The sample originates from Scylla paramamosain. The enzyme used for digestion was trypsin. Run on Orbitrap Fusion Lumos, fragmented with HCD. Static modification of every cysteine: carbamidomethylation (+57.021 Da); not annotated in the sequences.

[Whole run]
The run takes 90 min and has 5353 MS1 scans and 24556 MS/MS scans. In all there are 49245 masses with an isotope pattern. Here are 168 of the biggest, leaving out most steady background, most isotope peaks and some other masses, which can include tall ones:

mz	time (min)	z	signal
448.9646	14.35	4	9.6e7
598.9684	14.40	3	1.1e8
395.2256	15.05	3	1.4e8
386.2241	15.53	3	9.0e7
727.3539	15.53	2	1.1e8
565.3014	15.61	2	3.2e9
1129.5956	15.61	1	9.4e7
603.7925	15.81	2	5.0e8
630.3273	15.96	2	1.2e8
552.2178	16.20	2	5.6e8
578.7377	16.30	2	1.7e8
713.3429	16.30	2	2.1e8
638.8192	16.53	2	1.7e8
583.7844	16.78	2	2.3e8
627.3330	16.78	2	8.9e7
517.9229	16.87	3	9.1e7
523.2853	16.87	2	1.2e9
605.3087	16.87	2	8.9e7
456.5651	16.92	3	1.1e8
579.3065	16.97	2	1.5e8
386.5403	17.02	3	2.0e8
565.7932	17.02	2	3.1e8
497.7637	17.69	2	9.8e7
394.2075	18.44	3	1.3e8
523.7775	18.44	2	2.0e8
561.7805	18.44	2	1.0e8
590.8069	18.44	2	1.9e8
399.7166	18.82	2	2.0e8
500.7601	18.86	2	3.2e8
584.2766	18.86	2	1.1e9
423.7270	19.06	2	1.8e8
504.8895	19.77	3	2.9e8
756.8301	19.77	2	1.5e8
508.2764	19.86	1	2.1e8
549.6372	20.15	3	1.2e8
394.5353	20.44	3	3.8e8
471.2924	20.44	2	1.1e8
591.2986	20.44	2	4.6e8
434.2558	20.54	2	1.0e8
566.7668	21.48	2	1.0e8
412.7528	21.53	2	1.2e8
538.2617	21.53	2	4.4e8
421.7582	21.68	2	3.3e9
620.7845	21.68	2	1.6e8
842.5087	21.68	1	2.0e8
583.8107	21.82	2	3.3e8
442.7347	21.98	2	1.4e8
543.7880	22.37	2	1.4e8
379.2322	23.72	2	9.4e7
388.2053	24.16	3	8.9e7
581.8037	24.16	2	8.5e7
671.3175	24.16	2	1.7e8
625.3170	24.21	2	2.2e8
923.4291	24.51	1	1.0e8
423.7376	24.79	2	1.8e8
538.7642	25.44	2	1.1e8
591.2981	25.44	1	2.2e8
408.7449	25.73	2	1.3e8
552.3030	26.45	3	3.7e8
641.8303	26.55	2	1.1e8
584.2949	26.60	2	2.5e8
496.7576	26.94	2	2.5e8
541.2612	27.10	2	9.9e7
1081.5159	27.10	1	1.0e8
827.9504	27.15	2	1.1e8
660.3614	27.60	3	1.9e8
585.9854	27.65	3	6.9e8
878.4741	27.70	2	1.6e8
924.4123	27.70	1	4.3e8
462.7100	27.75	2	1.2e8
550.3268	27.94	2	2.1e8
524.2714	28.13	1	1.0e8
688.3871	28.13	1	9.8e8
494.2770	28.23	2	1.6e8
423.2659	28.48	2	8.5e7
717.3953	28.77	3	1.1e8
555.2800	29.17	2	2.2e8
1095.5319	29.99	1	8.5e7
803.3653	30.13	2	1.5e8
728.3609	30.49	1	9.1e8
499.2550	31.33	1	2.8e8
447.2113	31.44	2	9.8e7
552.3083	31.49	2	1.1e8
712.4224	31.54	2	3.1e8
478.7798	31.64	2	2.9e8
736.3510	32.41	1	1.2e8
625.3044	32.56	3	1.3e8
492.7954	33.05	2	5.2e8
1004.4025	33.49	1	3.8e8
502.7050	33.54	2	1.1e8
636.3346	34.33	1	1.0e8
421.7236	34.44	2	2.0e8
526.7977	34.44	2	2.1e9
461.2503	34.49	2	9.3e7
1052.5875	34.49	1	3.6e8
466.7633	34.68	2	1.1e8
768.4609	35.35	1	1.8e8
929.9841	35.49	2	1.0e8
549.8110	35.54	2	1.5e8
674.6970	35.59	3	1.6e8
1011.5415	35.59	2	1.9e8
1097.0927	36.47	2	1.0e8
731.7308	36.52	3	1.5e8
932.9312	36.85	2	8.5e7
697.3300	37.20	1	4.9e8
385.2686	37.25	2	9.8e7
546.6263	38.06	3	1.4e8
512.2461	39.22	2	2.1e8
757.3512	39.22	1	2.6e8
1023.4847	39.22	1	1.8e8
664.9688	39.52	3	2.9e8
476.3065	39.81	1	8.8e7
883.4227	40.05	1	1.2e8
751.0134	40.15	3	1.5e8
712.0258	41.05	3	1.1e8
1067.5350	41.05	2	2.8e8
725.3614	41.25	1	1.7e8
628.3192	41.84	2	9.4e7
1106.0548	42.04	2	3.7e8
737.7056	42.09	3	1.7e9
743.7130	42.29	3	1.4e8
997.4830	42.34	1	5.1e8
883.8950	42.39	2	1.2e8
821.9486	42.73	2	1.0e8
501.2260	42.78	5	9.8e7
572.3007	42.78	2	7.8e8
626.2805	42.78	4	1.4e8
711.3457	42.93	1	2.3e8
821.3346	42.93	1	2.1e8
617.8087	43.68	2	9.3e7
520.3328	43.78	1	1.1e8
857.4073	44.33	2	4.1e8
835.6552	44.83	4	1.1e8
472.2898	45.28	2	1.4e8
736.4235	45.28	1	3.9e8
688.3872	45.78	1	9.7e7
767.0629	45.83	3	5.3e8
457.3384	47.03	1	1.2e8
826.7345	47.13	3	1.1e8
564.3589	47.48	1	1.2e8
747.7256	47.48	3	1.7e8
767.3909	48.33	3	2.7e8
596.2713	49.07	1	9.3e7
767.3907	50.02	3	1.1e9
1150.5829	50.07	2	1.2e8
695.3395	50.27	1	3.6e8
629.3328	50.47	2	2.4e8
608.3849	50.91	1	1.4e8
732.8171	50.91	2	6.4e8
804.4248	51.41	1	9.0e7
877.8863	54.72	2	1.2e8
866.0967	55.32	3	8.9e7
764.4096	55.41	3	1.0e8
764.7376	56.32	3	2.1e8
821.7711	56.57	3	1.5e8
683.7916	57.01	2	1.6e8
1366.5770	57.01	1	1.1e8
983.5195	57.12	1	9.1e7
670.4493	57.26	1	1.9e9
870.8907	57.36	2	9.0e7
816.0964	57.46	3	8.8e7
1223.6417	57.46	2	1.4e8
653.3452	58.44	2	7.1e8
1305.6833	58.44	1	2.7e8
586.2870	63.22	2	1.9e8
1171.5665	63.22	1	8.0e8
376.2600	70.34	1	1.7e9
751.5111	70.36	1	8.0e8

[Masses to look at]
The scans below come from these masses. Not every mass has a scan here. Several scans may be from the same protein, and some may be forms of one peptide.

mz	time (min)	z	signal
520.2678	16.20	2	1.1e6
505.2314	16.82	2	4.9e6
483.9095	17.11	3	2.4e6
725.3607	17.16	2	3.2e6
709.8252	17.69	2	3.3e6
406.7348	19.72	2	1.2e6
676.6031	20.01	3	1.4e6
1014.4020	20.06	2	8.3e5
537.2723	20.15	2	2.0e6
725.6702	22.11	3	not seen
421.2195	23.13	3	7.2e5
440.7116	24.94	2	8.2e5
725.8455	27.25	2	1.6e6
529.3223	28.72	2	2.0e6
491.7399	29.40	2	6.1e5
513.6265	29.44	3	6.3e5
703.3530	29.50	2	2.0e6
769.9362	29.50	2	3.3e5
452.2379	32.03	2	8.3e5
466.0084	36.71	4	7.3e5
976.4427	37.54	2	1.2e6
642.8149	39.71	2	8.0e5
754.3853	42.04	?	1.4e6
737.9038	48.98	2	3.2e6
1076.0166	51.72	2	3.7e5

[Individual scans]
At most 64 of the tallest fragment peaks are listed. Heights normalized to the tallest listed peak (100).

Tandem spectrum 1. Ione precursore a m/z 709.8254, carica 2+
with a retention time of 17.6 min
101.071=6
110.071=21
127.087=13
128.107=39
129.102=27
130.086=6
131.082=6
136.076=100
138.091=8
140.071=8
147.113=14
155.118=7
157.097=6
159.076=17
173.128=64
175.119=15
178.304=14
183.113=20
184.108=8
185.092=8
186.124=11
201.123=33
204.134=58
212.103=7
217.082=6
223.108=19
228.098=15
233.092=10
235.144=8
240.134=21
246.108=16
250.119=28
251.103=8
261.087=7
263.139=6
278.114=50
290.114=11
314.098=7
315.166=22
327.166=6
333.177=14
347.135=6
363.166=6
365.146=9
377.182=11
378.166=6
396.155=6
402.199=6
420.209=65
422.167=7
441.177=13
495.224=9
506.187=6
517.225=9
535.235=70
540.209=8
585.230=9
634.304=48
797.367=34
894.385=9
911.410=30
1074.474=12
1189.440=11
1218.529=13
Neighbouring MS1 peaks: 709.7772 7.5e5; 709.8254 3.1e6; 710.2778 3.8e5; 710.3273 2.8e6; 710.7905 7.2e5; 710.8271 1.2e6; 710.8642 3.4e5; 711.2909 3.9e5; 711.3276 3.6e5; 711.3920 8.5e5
Putative peptide: VTGSYNYVDSEGK
Certainty: almost certain, 99%
Source protein: Cuticle protein 6 (O3P69_007025, A0AAW0V197)
Peak annotations:
mz,ion
147.113,y1
204.134,y2
333.177,y3
420.209,y4
535.235,y5
634.304,y6
797.367,y7
911.410,y8
1074.474,y9
1218.529,y11
201.123,b2
129.102,y1-H2O
130.086,y1-NH3
186.124,y2-H2O
315.166,y3-H2O
402.199,y4-H2O
517.225,y5-H2O
894.385,y8-NH3
183.113,b2-H2O
240.134,b3-H2O
327.166,b4-H2O
173.128,a2
131.082,internal-TG-CO
159.076,internal-TG
217.082,internal-SE
223.108,internal-SY-CO
228.098,internal-TGS-H2O
233.092,internal-SY-H2O
235.144,internal-YV-CO
246.108,internal-TGS
250.119,internal-YN-CO
251.103,internal-SY
263.139,internal-YV
278.114,internal-YN
347.135,internal-SYN-H2O
365.146,internal-SYN
377.182,internal-NYV
378.166,internal-YVD
422.167,internal-GSYN
441.177,internal-YNY
136.076,imm(Y)

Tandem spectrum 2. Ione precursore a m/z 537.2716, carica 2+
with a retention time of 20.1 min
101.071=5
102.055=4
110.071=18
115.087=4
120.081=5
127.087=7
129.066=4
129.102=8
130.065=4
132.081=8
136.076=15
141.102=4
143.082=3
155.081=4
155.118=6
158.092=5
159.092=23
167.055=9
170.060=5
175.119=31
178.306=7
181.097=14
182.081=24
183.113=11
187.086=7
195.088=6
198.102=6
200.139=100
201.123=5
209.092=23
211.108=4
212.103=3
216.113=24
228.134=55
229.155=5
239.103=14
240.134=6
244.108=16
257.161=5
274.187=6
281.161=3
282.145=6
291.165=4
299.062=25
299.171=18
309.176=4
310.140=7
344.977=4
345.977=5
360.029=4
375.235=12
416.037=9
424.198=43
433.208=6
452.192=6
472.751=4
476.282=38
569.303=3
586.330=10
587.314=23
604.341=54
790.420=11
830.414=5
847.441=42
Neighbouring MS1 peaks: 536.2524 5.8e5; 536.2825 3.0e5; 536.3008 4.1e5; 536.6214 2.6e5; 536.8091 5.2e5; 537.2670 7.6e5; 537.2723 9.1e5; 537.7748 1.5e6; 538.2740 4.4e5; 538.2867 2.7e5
Putative peptide: EPGWQTTVR
Certainty: almost certain, 99%
Source protein: Peptidase S1 domain-containing protein (O3P69_010793, A0AAW0TF66)
Peak annotations:
mz,ion
175.119,y1
274.187,y2
375.235,y3
476.282,y4
604.341,y5
790.420,y6
847.441,y7
472.751,y8^2+
158.092,y1-NH3
257.161,y2-NH3
586.330,y5-H2O
587.314,y5-NH3
830.414,y7-NH3
209.092,b2-H2O
452.192,b4-H2O
102.055,a1
101.071,imm(Q)
159.092,imm(W)

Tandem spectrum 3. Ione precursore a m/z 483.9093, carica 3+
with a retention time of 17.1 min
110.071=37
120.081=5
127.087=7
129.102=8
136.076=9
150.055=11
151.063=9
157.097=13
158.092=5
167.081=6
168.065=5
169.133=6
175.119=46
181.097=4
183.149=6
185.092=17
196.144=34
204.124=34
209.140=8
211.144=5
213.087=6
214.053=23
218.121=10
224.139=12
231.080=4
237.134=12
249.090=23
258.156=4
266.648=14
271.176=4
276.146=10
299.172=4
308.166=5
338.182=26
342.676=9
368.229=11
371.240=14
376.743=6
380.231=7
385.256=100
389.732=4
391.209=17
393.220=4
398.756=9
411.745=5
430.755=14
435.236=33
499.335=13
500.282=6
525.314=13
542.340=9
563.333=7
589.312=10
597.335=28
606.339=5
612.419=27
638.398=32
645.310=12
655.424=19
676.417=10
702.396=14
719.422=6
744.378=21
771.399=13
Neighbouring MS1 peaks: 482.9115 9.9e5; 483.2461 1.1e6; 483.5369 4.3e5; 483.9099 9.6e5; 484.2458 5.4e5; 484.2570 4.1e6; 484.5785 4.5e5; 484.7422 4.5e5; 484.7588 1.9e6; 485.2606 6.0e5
Putative peptide: HVTPPM[+15.9949]SSPDPLR
Certainty: almost certain, 99%
Source protein: Sulfide:quinone oxidoreductase, mitochondrial (O3P69_016764, A0AAW0T2D9)
Peak annotations:
mz,ion
175.119,y1
385.256,y3
500.282,y4
597.335,y5
299.172,y5^2+
771.399,y7
237.134,b2
338.182,b3
435.236,b4
218.121,b4^2+
266.648,b5^2+
158.092,y1-NH3
271.176,y2-NH3
368.229,y3-NH3
209.140,a2
110.071,imm(H)

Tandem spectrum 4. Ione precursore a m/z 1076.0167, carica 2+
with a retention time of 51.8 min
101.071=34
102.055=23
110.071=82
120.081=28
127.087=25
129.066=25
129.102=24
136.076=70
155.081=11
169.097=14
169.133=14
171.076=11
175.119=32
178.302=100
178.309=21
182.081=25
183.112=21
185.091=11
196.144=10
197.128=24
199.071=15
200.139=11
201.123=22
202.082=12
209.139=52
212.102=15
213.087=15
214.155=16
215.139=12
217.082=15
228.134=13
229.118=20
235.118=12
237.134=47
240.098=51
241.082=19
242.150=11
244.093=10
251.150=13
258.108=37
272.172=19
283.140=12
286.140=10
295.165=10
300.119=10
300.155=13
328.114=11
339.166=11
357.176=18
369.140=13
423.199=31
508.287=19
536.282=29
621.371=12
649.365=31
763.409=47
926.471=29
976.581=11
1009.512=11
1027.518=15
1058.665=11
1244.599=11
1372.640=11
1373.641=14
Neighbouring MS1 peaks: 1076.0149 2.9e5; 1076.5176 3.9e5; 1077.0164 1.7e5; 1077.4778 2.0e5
Putative peptide: HVGELLNYTSEEQVEQLY
Certainty: almost certain, 99%
Source protein: Eukaryotic translation initiation factor 2 subunit 1 (O3P69_012163, A0AAW0TBZ8)
Peak annotations:
mz,ion
182.081,y1
295.165,y2
237.134,b2
423.199,b4
536.282,b5
649.365,b6
763.409,b7
926.471,b8
1027.518,b9
1372.640,b12
1009.512,b9-H2O
209.139,a2
508.287,a5
621.371,a6
286.140,internal-VGE
300.155,internal-GEL
339.166,internal-EQV-H2O
357.176,internal-EQV
101.071,imm(Q)
102.055,imm(E)
110.071,imm(H)
136.076,imm(Y)
1373.641,b12 iso1

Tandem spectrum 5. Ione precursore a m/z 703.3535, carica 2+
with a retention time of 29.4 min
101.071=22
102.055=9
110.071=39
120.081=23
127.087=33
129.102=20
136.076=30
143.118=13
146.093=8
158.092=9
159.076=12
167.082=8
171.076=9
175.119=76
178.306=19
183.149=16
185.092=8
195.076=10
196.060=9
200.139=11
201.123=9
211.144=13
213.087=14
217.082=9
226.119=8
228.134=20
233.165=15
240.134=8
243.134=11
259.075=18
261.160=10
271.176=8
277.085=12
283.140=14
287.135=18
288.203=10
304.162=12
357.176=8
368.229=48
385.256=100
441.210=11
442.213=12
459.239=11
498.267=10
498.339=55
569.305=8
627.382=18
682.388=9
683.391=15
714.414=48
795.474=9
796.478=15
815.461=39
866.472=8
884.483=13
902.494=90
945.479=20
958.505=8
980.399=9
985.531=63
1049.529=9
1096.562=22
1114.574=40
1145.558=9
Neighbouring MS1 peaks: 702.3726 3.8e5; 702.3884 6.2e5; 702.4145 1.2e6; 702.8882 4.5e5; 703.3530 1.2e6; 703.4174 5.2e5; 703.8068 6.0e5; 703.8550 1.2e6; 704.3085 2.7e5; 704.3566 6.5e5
Putative peptide: GGIEM[+15.9949]STSEIPIR
Certainty: almost certain, 99%
Source protein: Eukaryotic translation initiation factor 2 subunit 1 (O3P69_012163, A0AAW0TBZ8)
Peak annotations:
mz,ion
175.119,y1
288.203,y2
385.256,y3
498.339,y4
627.382,y5
714.414,y6
815.461,y7
902.494,y8
1049.529,y9
228.134,b3
357.176,b4
158.092,y1-NH3
271.176,y2-NH3
368.229,y3-NH3
884.483,y8-H2O
985.531,y9-CH4SO
1114.574,y10-CH4SO
200.139,a3
183.149,internal-IP-CO
211.144,internal-IP
217.082,internal-SE
243.134,internal-IE
259.075,internal-EM[+15.9949]-H2O
277.085,internal-EM[+15.9949]
102.055,imm(E)

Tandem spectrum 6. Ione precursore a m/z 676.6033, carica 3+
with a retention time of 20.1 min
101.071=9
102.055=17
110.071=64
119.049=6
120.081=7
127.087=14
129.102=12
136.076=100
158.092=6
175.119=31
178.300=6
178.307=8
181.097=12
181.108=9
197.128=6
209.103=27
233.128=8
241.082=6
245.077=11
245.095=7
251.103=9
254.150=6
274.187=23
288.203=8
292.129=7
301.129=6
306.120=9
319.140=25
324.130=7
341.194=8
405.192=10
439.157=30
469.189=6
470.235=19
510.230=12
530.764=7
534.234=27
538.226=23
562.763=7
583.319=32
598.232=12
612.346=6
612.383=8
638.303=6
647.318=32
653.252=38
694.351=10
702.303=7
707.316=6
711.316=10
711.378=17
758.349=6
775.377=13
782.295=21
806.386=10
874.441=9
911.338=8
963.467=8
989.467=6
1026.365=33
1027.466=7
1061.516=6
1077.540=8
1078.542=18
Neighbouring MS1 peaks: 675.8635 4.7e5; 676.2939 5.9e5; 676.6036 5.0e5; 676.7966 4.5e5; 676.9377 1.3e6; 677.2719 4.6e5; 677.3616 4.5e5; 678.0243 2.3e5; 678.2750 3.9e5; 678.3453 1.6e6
Putative peptide: HADDVDEEDYQLEM[+15.9949]M[+15.9949]R
Certainty: almost certain, 99%
Source protein: Eukaryotic translation initiation factor 3 subunit H (O3P69_000752, A0AAW0US50)
Peak annotations:
mz,ion
175.119,y1
469.189,y3
598.232,y4
711.316,y5
209.103,b2
324.130,b3
439.157,b4
538.226,b5
653.252,b6
782.295,b7
911.338,b8
1026.365,b9
158.092,y1-NH3
405.192,y3-CH4SO
534.234,y4-CH4SO
647.318,y5-CH4SO
775.377,y6-CH4SO
306.120,b3-H2O
181.108,a2
510.230,a5
245.077,internal-DE
292.129,internal-YQ
101.071,imm(Q)
102.055,imm(E)
110.071,imm(H)
136.076,imm(Y)

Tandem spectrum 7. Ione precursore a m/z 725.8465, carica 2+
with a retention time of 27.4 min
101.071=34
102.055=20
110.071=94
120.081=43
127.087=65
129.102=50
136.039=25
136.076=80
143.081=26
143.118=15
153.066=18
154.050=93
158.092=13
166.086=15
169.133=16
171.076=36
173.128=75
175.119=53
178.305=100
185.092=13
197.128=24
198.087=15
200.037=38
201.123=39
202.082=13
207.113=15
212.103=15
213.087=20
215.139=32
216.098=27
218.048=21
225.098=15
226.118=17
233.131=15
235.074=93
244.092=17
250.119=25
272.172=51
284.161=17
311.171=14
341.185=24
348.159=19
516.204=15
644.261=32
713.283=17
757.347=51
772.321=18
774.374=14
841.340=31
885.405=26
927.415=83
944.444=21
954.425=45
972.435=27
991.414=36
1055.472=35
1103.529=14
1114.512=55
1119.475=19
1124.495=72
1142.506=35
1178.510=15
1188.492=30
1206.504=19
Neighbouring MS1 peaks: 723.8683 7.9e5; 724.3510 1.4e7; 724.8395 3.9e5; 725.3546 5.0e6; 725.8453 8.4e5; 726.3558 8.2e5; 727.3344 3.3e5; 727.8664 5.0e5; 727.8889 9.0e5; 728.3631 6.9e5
Putative peptide: SM[+15.9949]LQDREDQSIL
Certainty: more likely than not, 70%
Lower-ranked matches: something else - less likely, 30%
Source protein: Myosin heavy chain (O3P69_008208, A0AAW0T1N7), if the peptide is right
Peak annotations:
mz,ion
1103.529,y9
235.074,b2
348.159,b3
991.414,b8
1119.475,b9
1206.504,b10
171.076,b2-CH4SO
284.161,b3-CH4SO
927.415,b8-CH4SO
1055.472,b9-CH4SO
1142.506,b10-CH4SO
1188.492,b10-H2O
1178.510,a10
101.071,imm(Q)
102.055,imm(E)

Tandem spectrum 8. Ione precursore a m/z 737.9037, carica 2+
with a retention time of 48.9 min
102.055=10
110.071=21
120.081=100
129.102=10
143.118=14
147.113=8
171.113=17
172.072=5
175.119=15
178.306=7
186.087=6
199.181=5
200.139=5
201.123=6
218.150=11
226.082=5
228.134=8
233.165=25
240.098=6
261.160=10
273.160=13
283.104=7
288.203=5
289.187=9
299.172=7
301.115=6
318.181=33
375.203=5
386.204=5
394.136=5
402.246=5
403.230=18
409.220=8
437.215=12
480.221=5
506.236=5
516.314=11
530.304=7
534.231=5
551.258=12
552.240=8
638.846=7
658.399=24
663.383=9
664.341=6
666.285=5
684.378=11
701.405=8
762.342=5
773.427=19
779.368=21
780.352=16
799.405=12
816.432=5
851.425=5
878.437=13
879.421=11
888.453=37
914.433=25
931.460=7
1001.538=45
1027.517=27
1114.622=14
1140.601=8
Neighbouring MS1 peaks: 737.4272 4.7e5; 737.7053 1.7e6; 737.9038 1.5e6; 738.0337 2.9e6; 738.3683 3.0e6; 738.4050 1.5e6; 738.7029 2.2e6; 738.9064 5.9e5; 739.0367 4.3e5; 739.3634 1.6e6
Putative peptide: none found

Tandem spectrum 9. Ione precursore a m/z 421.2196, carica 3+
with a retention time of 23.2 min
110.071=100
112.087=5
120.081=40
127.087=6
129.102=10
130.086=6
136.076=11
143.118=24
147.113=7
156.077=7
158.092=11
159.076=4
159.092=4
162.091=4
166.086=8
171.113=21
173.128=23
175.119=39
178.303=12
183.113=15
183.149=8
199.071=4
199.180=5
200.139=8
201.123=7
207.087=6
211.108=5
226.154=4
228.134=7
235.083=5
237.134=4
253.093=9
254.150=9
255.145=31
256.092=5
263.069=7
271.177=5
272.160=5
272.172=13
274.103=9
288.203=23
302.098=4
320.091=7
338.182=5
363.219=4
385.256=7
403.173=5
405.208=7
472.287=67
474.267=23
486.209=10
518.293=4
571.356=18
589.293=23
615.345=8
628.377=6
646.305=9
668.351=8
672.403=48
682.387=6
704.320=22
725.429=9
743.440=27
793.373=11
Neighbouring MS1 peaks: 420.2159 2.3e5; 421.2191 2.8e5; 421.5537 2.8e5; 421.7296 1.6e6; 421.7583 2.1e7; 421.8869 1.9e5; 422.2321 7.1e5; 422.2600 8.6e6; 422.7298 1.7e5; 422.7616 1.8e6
Putative peptide: INLQFGNHYR
Certainty: almost certain, 99%
Source protein: TRUD domain-containing protein (O3P69_010354, A0AAW0TSV8)
Peak annotations:
mz,ion
175.119,y1
338.182,y2
646.305,y5
793.373,y6
228.134,b2
158.092,y1-NH3
211.108,b2-NH3
200.139,a2
110.071,imm(H)
112.087,imm(R-NH3)
120.081,imm(F)
136.076,imm(Y)
Likely interfering peptide: VATVSLPR [z=2] - b2 171.113, b3 272.160, y2 272.172, y3 385.256, y4 472.287, y5 571.356, y6 672.403, y7 743.440

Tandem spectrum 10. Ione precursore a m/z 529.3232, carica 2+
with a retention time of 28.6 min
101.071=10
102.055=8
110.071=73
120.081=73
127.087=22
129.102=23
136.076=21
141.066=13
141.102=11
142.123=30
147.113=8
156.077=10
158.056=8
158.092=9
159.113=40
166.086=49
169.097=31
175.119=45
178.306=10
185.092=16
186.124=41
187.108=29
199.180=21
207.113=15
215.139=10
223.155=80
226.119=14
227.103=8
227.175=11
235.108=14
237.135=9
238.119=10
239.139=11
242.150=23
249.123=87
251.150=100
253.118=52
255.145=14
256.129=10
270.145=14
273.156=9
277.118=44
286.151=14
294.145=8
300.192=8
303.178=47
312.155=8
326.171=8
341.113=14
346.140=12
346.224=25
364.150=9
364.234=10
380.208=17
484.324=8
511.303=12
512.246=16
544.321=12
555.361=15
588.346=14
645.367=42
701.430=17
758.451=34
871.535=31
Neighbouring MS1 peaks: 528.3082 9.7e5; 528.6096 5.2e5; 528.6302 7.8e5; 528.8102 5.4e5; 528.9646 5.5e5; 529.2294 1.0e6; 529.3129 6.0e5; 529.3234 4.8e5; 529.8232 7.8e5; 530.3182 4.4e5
Putative peptide: SVLLTQIQR
Certainty: highly likely, 95%
Source protein: Eukaryotic translation initiation factor 2 subunit 1 (O3P69_012163, A0AAW0TBZ8)
Peak annotations:
mz,ion
175.119,y1
303.178,y2
544.321,y4
645.367,y5
758.451,y6
871.535,y7
187.108,b2
300.192,b3
158.092,y1-NH3
286.151,y2-NH3
169.097,b2-H2O
159.113,a2
101.071,imm(Q)

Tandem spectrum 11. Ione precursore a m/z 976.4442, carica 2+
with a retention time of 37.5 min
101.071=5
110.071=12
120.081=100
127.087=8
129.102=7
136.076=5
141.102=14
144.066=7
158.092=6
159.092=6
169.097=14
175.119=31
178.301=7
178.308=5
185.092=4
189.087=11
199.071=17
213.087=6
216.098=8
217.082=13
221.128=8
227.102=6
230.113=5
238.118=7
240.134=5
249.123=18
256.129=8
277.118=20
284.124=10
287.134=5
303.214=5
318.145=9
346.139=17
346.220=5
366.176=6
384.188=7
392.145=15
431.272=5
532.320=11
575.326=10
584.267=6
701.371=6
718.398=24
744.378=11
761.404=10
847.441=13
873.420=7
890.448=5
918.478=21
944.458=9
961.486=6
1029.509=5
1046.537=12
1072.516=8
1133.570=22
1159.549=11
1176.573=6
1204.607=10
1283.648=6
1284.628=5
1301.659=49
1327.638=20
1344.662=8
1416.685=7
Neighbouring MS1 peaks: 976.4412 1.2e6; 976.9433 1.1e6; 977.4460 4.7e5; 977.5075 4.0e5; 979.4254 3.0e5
Putative peptide: unknown

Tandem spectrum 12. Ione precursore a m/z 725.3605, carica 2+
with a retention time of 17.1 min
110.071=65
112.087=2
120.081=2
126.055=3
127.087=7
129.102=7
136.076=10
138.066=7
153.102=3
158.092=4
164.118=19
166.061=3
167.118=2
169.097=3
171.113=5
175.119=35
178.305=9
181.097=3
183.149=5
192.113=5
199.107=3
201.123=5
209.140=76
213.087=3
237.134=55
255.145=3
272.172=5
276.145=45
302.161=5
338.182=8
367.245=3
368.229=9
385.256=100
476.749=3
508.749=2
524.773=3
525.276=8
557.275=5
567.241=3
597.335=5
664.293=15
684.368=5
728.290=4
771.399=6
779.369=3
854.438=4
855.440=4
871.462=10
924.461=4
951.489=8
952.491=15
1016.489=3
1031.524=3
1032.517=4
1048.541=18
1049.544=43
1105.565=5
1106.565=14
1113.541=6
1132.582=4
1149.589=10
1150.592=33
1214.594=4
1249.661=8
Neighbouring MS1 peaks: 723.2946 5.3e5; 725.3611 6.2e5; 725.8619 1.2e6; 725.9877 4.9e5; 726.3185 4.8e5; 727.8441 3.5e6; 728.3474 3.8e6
The same neutral mass as scan 3, in a different charge state and at about the same time. Shared peaks include that scan's b2, b3, y1, y3, y5 and y7.
Putative peptide: HVTPPM[+15.9949]SSPDPLR
Certainty: almost certain, 98%
Source protein: Sulfide:quinone oxidoreductase, mitochondrial (O3P69_016764, A0AAW0T2D9)
Peak annotations:
mz,ion
175.119,y1
385.256,y3
597.335,y5
684.368,y6
771.399,y7
237.134,b2
338.182,b3
158.092,y1-NH3
367.245,y3-H2O
368.229,y3-NH3
854.438,y8-CH4SO
951.489,y9-CH4SO
1048.541,y10-CH4SO
1149.589,y11-CH4SO
209.140,a2
171.113,internal-TP-CO
181.097,internal-TP-H2O
199.107,internal-TP
201.123,internal-VT
213.087,internal-PD
110.071,imm(H)
112.087,imm(R-NH3)
855.440,y8-CH4SO iso1

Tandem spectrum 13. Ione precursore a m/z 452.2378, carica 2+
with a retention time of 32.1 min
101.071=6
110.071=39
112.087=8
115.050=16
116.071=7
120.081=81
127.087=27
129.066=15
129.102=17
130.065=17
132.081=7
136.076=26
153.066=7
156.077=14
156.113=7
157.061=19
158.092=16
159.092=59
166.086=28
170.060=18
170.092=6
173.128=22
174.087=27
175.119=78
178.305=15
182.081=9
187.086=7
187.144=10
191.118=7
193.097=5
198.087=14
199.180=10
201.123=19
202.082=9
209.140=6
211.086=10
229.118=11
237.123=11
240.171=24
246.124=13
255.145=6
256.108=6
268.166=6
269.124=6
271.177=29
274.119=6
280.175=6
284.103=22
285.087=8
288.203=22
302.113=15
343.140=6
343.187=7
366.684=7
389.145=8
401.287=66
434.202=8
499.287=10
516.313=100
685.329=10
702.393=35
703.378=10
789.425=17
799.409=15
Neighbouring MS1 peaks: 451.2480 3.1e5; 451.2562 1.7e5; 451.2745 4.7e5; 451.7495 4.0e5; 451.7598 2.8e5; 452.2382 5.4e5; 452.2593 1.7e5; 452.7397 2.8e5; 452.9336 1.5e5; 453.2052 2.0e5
Putative peptide: NSWDIIR
Certainty: almost certain, 99%
Source protein: Thrombospondin-like N-terminal domain-containing protein (O3P69_007548, A0AAW0V070)
Peak annotations:
mz,ion
175.119,y1
288.203,y2
401.287,y3
516.313,y4
702.393,y5
789.425,y6
202.082,b2
158.092,y1-NH3
271.177,y2-NH3
499.287,y4-NH3
343.187,y5-NH3^2+
174.087,a2
201.123,internal-DI-CO
229.118,internal-DI
246.124,internal-SW-CO
256.108,internal-SW-H2O
274.119,internal-SW
302.113,internal-WD
389.145,internal-SWD
112.087,imm(R-NH3)
159.092,imm(W)

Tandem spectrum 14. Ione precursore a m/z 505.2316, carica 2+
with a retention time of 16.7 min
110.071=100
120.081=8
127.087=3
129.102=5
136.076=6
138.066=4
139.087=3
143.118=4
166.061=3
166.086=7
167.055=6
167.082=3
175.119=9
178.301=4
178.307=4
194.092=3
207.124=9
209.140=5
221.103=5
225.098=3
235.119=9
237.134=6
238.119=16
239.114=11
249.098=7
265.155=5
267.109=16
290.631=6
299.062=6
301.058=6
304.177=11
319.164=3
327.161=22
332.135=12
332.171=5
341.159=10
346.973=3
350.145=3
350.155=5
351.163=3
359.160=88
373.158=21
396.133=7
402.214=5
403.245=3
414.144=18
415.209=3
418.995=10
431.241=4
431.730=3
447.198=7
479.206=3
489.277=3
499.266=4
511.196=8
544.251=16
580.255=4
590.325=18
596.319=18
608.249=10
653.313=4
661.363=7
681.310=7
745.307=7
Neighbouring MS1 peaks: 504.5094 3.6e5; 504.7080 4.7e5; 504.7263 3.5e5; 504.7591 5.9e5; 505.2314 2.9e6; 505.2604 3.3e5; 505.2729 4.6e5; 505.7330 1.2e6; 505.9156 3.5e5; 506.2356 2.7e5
Putative peptide: HEM[+15.9949]PPHVF
Certainty: almost certain, 99%
Source protein: Myosin heavy chain (O3P69_008208, A0AAW0T1N7)
Peak annotations:
mz,ion
166.086,y1
265.155,y2
402.214,y3
499.266,y4
596.319,y5
267.109,b2
414.144,b3
511.196,b4
608.249,b5
745.307,b6
373.158,b6^2+
249.098,b2-H2O
350.145,b3-CH4SO
396.133,b3-H2O
447.198,b4-CH4SO
544.251,b5-CH4SO
681.310,b6-CH4SO
239.114,a2
580.255,a5
332.171,internal-PPH
431.241,internal-PPHV
479.206,internal-M[+15.9949]PPH
110.071,imm(H)
120.081,imm(F)

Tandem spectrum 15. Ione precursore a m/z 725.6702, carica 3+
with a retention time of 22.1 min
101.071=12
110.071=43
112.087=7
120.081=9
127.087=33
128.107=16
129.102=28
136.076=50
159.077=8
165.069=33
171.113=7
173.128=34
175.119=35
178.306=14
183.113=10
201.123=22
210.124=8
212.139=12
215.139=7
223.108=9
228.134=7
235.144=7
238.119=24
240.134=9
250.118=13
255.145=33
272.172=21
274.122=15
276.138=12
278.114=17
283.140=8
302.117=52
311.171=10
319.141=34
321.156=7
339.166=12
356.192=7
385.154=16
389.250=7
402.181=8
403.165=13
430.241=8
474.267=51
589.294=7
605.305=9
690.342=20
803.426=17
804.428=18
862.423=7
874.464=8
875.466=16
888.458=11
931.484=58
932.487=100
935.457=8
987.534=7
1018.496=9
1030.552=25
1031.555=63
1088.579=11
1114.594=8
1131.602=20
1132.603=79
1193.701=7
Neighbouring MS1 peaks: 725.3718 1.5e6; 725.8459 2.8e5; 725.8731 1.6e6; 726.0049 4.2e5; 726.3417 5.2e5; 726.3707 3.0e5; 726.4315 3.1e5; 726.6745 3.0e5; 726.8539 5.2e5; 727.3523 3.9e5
Putative peptide: VTGSYNYVDSEGKVQTQHY
Certainty: about even, 40%
Lower-ranked matches: something else - about even, 60%
Source protein: Cuticle protein 6 (O3P69_007025, A0AAW0V197), if the peptide is right
Peak annotations:
mz,ion
319.141,y2
201.123,b2
183.113,b2-H2O
240.134,b3-H2O
173.128,a2
101.071,imm(Q)
110.071,imm(H)
136.076,imm(Y)

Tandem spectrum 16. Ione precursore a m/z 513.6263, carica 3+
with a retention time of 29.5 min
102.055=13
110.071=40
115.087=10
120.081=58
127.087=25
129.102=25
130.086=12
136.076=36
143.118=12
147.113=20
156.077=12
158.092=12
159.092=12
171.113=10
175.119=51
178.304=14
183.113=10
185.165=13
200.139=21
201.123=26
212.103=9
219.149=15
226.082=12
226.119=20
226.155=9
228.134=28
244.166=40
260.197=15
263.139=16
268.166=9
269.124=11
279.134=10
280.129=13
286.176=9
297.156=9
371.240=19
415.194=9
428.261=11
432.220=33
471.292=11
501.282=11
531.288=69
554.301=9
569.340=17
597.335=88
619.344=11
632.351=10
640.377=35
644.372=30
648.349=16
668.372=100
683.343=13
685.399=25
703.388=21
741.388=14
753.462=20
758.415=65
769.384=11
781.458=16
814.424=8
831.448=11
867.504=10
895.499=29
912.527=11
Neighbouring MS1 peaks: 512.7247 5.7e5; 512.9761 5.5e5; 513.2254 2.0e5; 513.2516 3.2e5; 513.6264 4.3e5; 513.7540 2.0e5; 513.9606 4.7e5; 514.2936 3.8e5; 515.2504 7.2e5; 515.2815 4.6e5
Putative peptide: RLTPEAINIVQER
Certainty: almost certain, 99%
Source protein: Eukaryotic translation initiation factor 3 subunit H (O3P69_000752, A0AAW0US50)
Peak annotations:
mz,ion
175.119,y1
432.220,y3
531.288,y4
644.372,y5
758.415,y6
371.240,b3
597.335,b5
668.372,b6
781.458,b7
895.499,b8
158.092,y1-NH3
415.194,y3-NH3
741.388,y6-NH3
127.087,b2-NH3^2+
569.340,a5
640.377,a6
753.462,a7
867.504,a8
200.139,internal-IN-CO
228.134,internal-IN
102.055,imm(E)

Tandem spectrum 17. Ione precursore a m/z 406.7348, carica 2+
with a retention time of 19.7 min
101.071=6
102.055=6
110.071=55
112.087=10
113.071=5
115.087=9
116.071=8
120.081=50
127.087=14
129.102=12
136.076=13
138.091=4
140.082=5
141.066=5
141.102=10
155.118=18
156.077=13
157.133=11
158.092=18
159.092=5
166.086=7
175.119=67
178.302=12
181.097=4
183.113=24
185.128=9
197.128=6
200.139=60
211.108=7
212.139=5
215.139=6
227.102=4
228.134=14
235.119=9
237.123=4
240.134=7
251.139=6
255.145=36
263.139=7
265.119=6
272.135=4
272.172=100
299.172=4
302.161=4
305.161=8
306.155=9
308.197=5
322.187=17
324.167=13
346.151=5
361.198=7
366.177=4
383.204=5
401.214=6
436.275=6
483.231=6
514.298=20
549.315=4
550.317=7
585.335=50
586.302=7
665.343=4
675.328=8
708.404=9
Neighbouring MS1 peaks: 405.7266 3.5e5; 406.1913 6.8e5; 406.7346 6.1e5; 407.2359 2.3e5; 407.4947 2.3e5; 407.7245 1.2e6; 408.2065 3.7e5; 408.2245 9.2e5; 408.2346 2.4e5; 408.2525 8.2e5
Putative peptide: NLALEPR
Certainty: almost certain, 98%
Source protein: T-complex protein 1 subunit gamma (O3P69_013496, A0AAW0SBI5)
Peak annotations:
mz,ion
175.119,y1
272.172,y2
401.214,y3
514.298,y4
585.335,y5
228.134,b2
299.172,b3
158.092,y1-NH3
255.145,y2-NH3
383.204,y3-H2O
211.108,b2-NH3
200.139,a2
157.133,internal-LA-CO
185.128,internal-LA
227.102,internal-EP
102.055,imm(E)
112.087,imm(R-NH3)

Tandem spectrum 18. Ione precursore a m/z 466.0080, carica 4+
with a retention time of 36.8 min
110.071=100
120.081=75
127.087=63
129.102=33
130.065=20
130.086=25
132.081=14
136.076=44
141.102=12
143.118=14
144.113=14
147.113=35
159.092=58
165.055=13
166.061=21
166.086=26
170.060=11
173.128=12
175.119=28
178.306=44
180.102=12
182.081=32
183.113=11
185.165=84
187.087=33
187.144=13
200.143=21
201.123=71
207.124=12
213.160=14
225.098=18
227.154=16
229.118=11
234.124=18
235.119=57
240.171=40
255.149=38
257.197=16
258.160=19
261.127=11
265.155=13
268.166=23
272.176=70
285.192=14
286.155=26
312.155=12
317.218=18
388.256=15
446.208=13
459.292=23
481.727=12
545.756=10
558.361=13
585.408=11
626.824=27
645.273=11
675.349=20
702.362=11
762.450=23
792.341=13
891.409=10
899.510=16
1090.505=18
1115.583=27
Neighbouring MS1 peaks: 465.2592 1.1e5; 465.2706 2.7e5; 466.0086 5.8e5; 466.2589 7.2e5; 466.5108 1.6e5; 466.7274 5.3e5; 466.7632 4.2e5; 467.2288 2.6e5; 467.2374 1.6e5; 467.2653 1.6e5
Putative peptide: LVWIPHSEHGFVAAGIK
Certainty: almost certain, 99%
Source protein: Myosin heavy chain (O3P69_008208, A0AAW0T1N7)
Peak annotations:
mz,ion
147.113,y1
317.218,y3
388.256,y4
459.292,y5
558.361,y6
762.450,y8
899.510,y9
1115.583,y11
626.824,y12^2+
675.349,y13^2+
213.160,b2
129.102,y1-H2O
130.086,y1-NH3
185.165,a2
645.273,internal-PHSEHG
110.071,imm(H)
120.081,imm(F)
159.092,imm(W)

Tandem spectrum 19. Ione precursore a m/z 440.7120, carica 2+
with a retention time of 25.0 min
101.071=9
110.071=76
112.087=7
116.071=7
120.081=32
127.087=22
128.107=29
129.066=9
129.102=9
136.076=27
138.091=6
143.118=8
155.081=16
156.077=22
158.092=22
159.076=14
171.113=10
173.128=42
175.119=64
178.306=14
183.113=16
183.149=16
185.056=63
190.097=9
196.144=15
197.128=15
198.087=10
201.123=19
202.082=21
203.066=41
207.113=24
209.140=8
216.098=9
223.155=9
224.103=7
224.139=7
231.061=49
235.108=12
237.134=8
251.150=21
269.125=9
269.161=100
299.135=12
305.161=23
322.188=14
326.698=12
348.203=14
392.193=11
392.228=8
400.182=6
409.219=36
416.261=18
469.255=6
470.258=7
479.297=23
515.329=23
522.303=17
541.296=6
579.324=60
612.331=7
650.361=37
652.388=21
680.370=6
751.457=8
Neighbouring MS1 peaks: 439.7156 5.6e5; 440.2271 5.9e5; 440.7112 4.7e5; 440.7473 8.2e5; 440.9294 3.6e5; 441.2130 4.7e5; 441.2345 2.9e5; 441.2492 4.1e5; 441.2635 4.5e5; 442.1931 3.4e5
Putative peptide: DDAGLSFR
Certainty: almost certain, 99%
Source protein: thioredoxin-dependent peroxiredoxin (O3P69_005611, C1KC72)
Peak annotations:
mz,ion
175.119,y1
322.188,y2
409.219,y3
522.303,y4
579.324,y5
650.361,y6
231.061,b2
158.092,y1-NH3
305.161,y2-NH3
392.193,y3-NH3
203.066,a2
112.087,imm(R-NH3)
120.081,imm(F)

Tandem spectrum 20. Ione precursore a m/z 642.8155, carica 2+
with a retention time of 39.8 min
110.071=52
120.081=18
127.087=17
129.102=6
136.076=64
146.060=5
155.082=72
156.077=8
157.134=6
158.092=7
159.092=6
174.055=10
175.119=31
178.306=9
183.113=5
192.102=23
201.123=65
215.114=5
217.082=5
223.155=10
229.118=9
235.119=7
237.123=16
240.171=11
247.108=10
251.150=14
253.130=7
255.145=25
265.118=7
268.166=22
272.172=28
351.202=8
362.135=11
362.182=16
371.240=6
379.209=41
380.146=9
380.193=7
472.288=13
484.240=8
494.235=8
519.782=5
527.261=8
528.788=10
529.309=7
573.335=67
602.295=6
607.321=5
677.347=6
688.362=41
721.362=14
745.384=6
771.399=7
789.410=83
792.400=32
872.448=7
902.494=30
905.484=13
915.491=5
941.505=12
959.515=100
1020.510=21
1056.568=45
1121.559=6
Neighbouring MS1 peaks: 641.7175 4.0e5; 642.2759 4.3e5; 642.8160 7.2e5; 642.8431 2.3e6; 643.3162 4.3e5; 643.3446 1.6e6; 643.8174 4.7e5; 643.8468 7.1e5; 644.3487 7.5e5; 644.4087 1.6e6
Putative peptide: YTDIANIDFGR
Certainty: almost certain, 99%
Source protein: Uricase (O3P69_010338, A0AAW0TS19)
Peak annotations:
mz,ion
175.119,y1
379.209,y3
494.235,y4
607.321,y5
721.362,y6
792.400,y7
905.484,y8
1020.510,y9
1121.559,y10
265.118,b2
380.146,b3
158.092,y1-NH3
215.114,y2-NH3
362.182,y3-NH3
247.108,b2-H2O
362.135,b3-H2O
237.123,a2
120.081,imm(F)
136.076,imm(Y)

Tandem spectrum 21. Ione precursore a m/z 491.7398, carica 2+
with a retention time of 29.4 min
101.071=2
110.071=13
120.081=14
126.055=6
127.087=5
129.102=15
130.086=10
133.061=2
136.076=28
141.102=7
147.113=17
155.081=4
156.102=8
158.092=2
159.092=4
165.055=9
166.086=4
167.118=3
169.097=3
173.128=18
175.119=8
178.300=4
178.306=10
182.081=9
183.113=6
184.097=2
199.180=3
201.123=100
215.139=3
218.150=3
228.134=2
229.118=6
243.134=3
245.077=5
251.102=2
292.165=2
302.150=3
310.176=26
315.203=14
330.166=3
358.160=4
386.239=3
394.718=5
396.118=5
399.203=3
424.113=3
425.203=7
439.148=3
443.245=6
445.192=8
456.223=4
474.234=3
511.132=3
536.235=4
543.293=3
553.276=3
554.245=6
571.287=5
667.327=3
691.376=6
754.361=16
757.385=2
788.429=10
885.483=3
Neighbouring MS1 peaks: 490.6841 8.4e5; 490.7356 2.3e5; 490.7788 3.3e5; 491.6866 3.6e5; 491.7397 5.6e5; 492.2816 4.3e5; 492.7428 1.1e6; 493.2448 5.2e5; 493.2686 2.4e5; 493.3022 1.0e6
Putative peptide: DISLEDYK
Certainty: almost certain, 99%
Source protein: thioredoxin-dependent peroxiredoxin (O3P69_005611, C1KC72)
Peak annotations:
mz,ion
147.113,y1
310.176,y2
425.203,y3
554.245,y4
667.327,y5
754.361,y6
229.118,b2
129.102,y1-H2O
130.086,y1-NH3
292.165,y2-H2O
536.235,y4-H2O
201.123,a2
215.139,internal-LE-CO
243.134,internal-LE
245.077,internal-ED
330.166,internal-SLE
358.160,internal-LED
445.192,internal-SLED
136.076,imm(Y)

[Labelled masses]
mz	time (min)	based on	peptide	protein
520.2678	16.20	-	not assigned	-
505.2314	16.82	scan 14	HEM[+15.9949]PPHVF	Myosin heavy chain (A0AAW0T1N7)
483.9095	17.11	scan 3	HVTPPM[+15.9949]SSPDPLR	Sulfide:quinone oxidoreductase, mitochondrial (A0AAW0T2D9)
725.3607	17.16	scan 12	HVTPPM[+15.9949]SSPDPLR	Sulfide:quinone oxidoreductase, mitochondrial (A0AAW0T2D9)
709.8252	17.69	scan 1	VTGSYNYVDSEGK	Cuticle protein 6 (A0AAW0V197)
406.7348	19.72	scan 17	NLALEPR	T-complex protein 1 subunit gamma (A0AAW0SBI5)
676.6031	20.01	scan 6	HADDVDEEDYQLEM[+15.9949]M[+15.9949]R	Eukaryotic translation initiation factor 3 subunit H (A0AAW0US50)
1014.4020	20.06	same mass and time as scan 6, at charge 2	HADDVDEEDYQLEM[+15.9949]M[+15.9949]R	Eukaryotic translation initiation factor 3 subunit H (A0AAW0US50)
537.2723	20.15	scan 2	EPGWQTTVR	Peptidase S1 domain-containing protein (A0AAW0TF66)
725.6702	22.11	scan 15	VTGSYNYVDSEGKVQTQHY (only a guess)	Cuticle protein 6 (A0AAW0V197), if the peptide is right
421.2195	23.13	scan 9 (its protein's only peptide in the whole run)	INLQFGNHYR	TRUD domain-containing protein (A0AAW0TSV8) (rests on one peptide)
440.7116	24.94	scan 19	DDAGLSFR	thioredoxin-dependent peroxiredoxin (C1KC72)
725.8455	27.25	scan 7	SM[+15.9949]LQDREDQSIL (uncertain)	Myosin heavy chain (A0AAW0T1N7), if the peptide is right
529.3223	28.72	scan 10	SVLLTQIQR	Eukaryotic translation initiation factor 2 subunit 1 (A0AAW0TBZ8)
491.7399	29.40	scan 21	DISLEDYK	thioredoxin-dependent peroxiredoxin (C1KC72)
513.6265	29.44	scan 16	RLTPEAINIVQER	Eukaryotic translation initiation factor 3 subunit H (A0AAW0US50)
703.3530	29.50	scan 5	GGIEM[+15.9949]STSEIPIR	Eukaryotic translation initiation factor 2 subunit 1 (A0AAW0TBZ8)
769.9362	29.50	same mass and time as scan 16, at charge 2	RLTPEAINIVQER	Eukaryotic translation initiation factor 3 subunit H (A0AAW0US50)
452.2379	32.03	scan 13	NSWDIIR	Thrombospondin-like N-terminal domain-containing protein (A0AAW0V070)
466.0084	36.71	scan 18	LVWIPHSEHGFVAAGIK	Myosin heavy chain (A0AAW0T1N7)
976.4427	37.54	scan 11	not assigned	-
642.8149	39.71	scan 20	YTDIANIDFGR	Uricase (A0AAW0TS19)
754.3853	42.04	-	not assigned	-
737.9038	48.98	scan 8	not assigned	-
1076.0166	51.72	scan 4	HVGELLNYTSEEQVEQLY	Eukaryotic translation initiation factor 2 subunit 1 (A0AAW0TBZ8)

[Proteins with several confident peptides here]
- Scans 4, 5 and 10: 3 peptides of Eukaryotic translation initiation factor 2 subunit 1 (O3P69_012163, A0AAW0TBZ8). These scans cover residues 113-130, 172-180 and 212-224 of its 260 residues.
- Scans 6 and 16: 2 peptides of Eukaryotic translation initiation factor 3 subunit H (O3P69_000752, A0AAW0US50). These scans cover residues 77-92 and 155-167 of its 339 residues.
- Scans 14 and 18: 2 peptides of Myosin heavy chain (O3P69_008208, A0AAW0T1N7). These scans cover residues 35-51 and 148-155 of its 280 residues. Scan 7 may belong here too.
- Scans 19 and 21: 2 peptides of thioredoxin-dependent peroxiredoxin (O3P69_005611, C1KC72). These scans cover residues 27-34 and 120-127 of its 198 residues.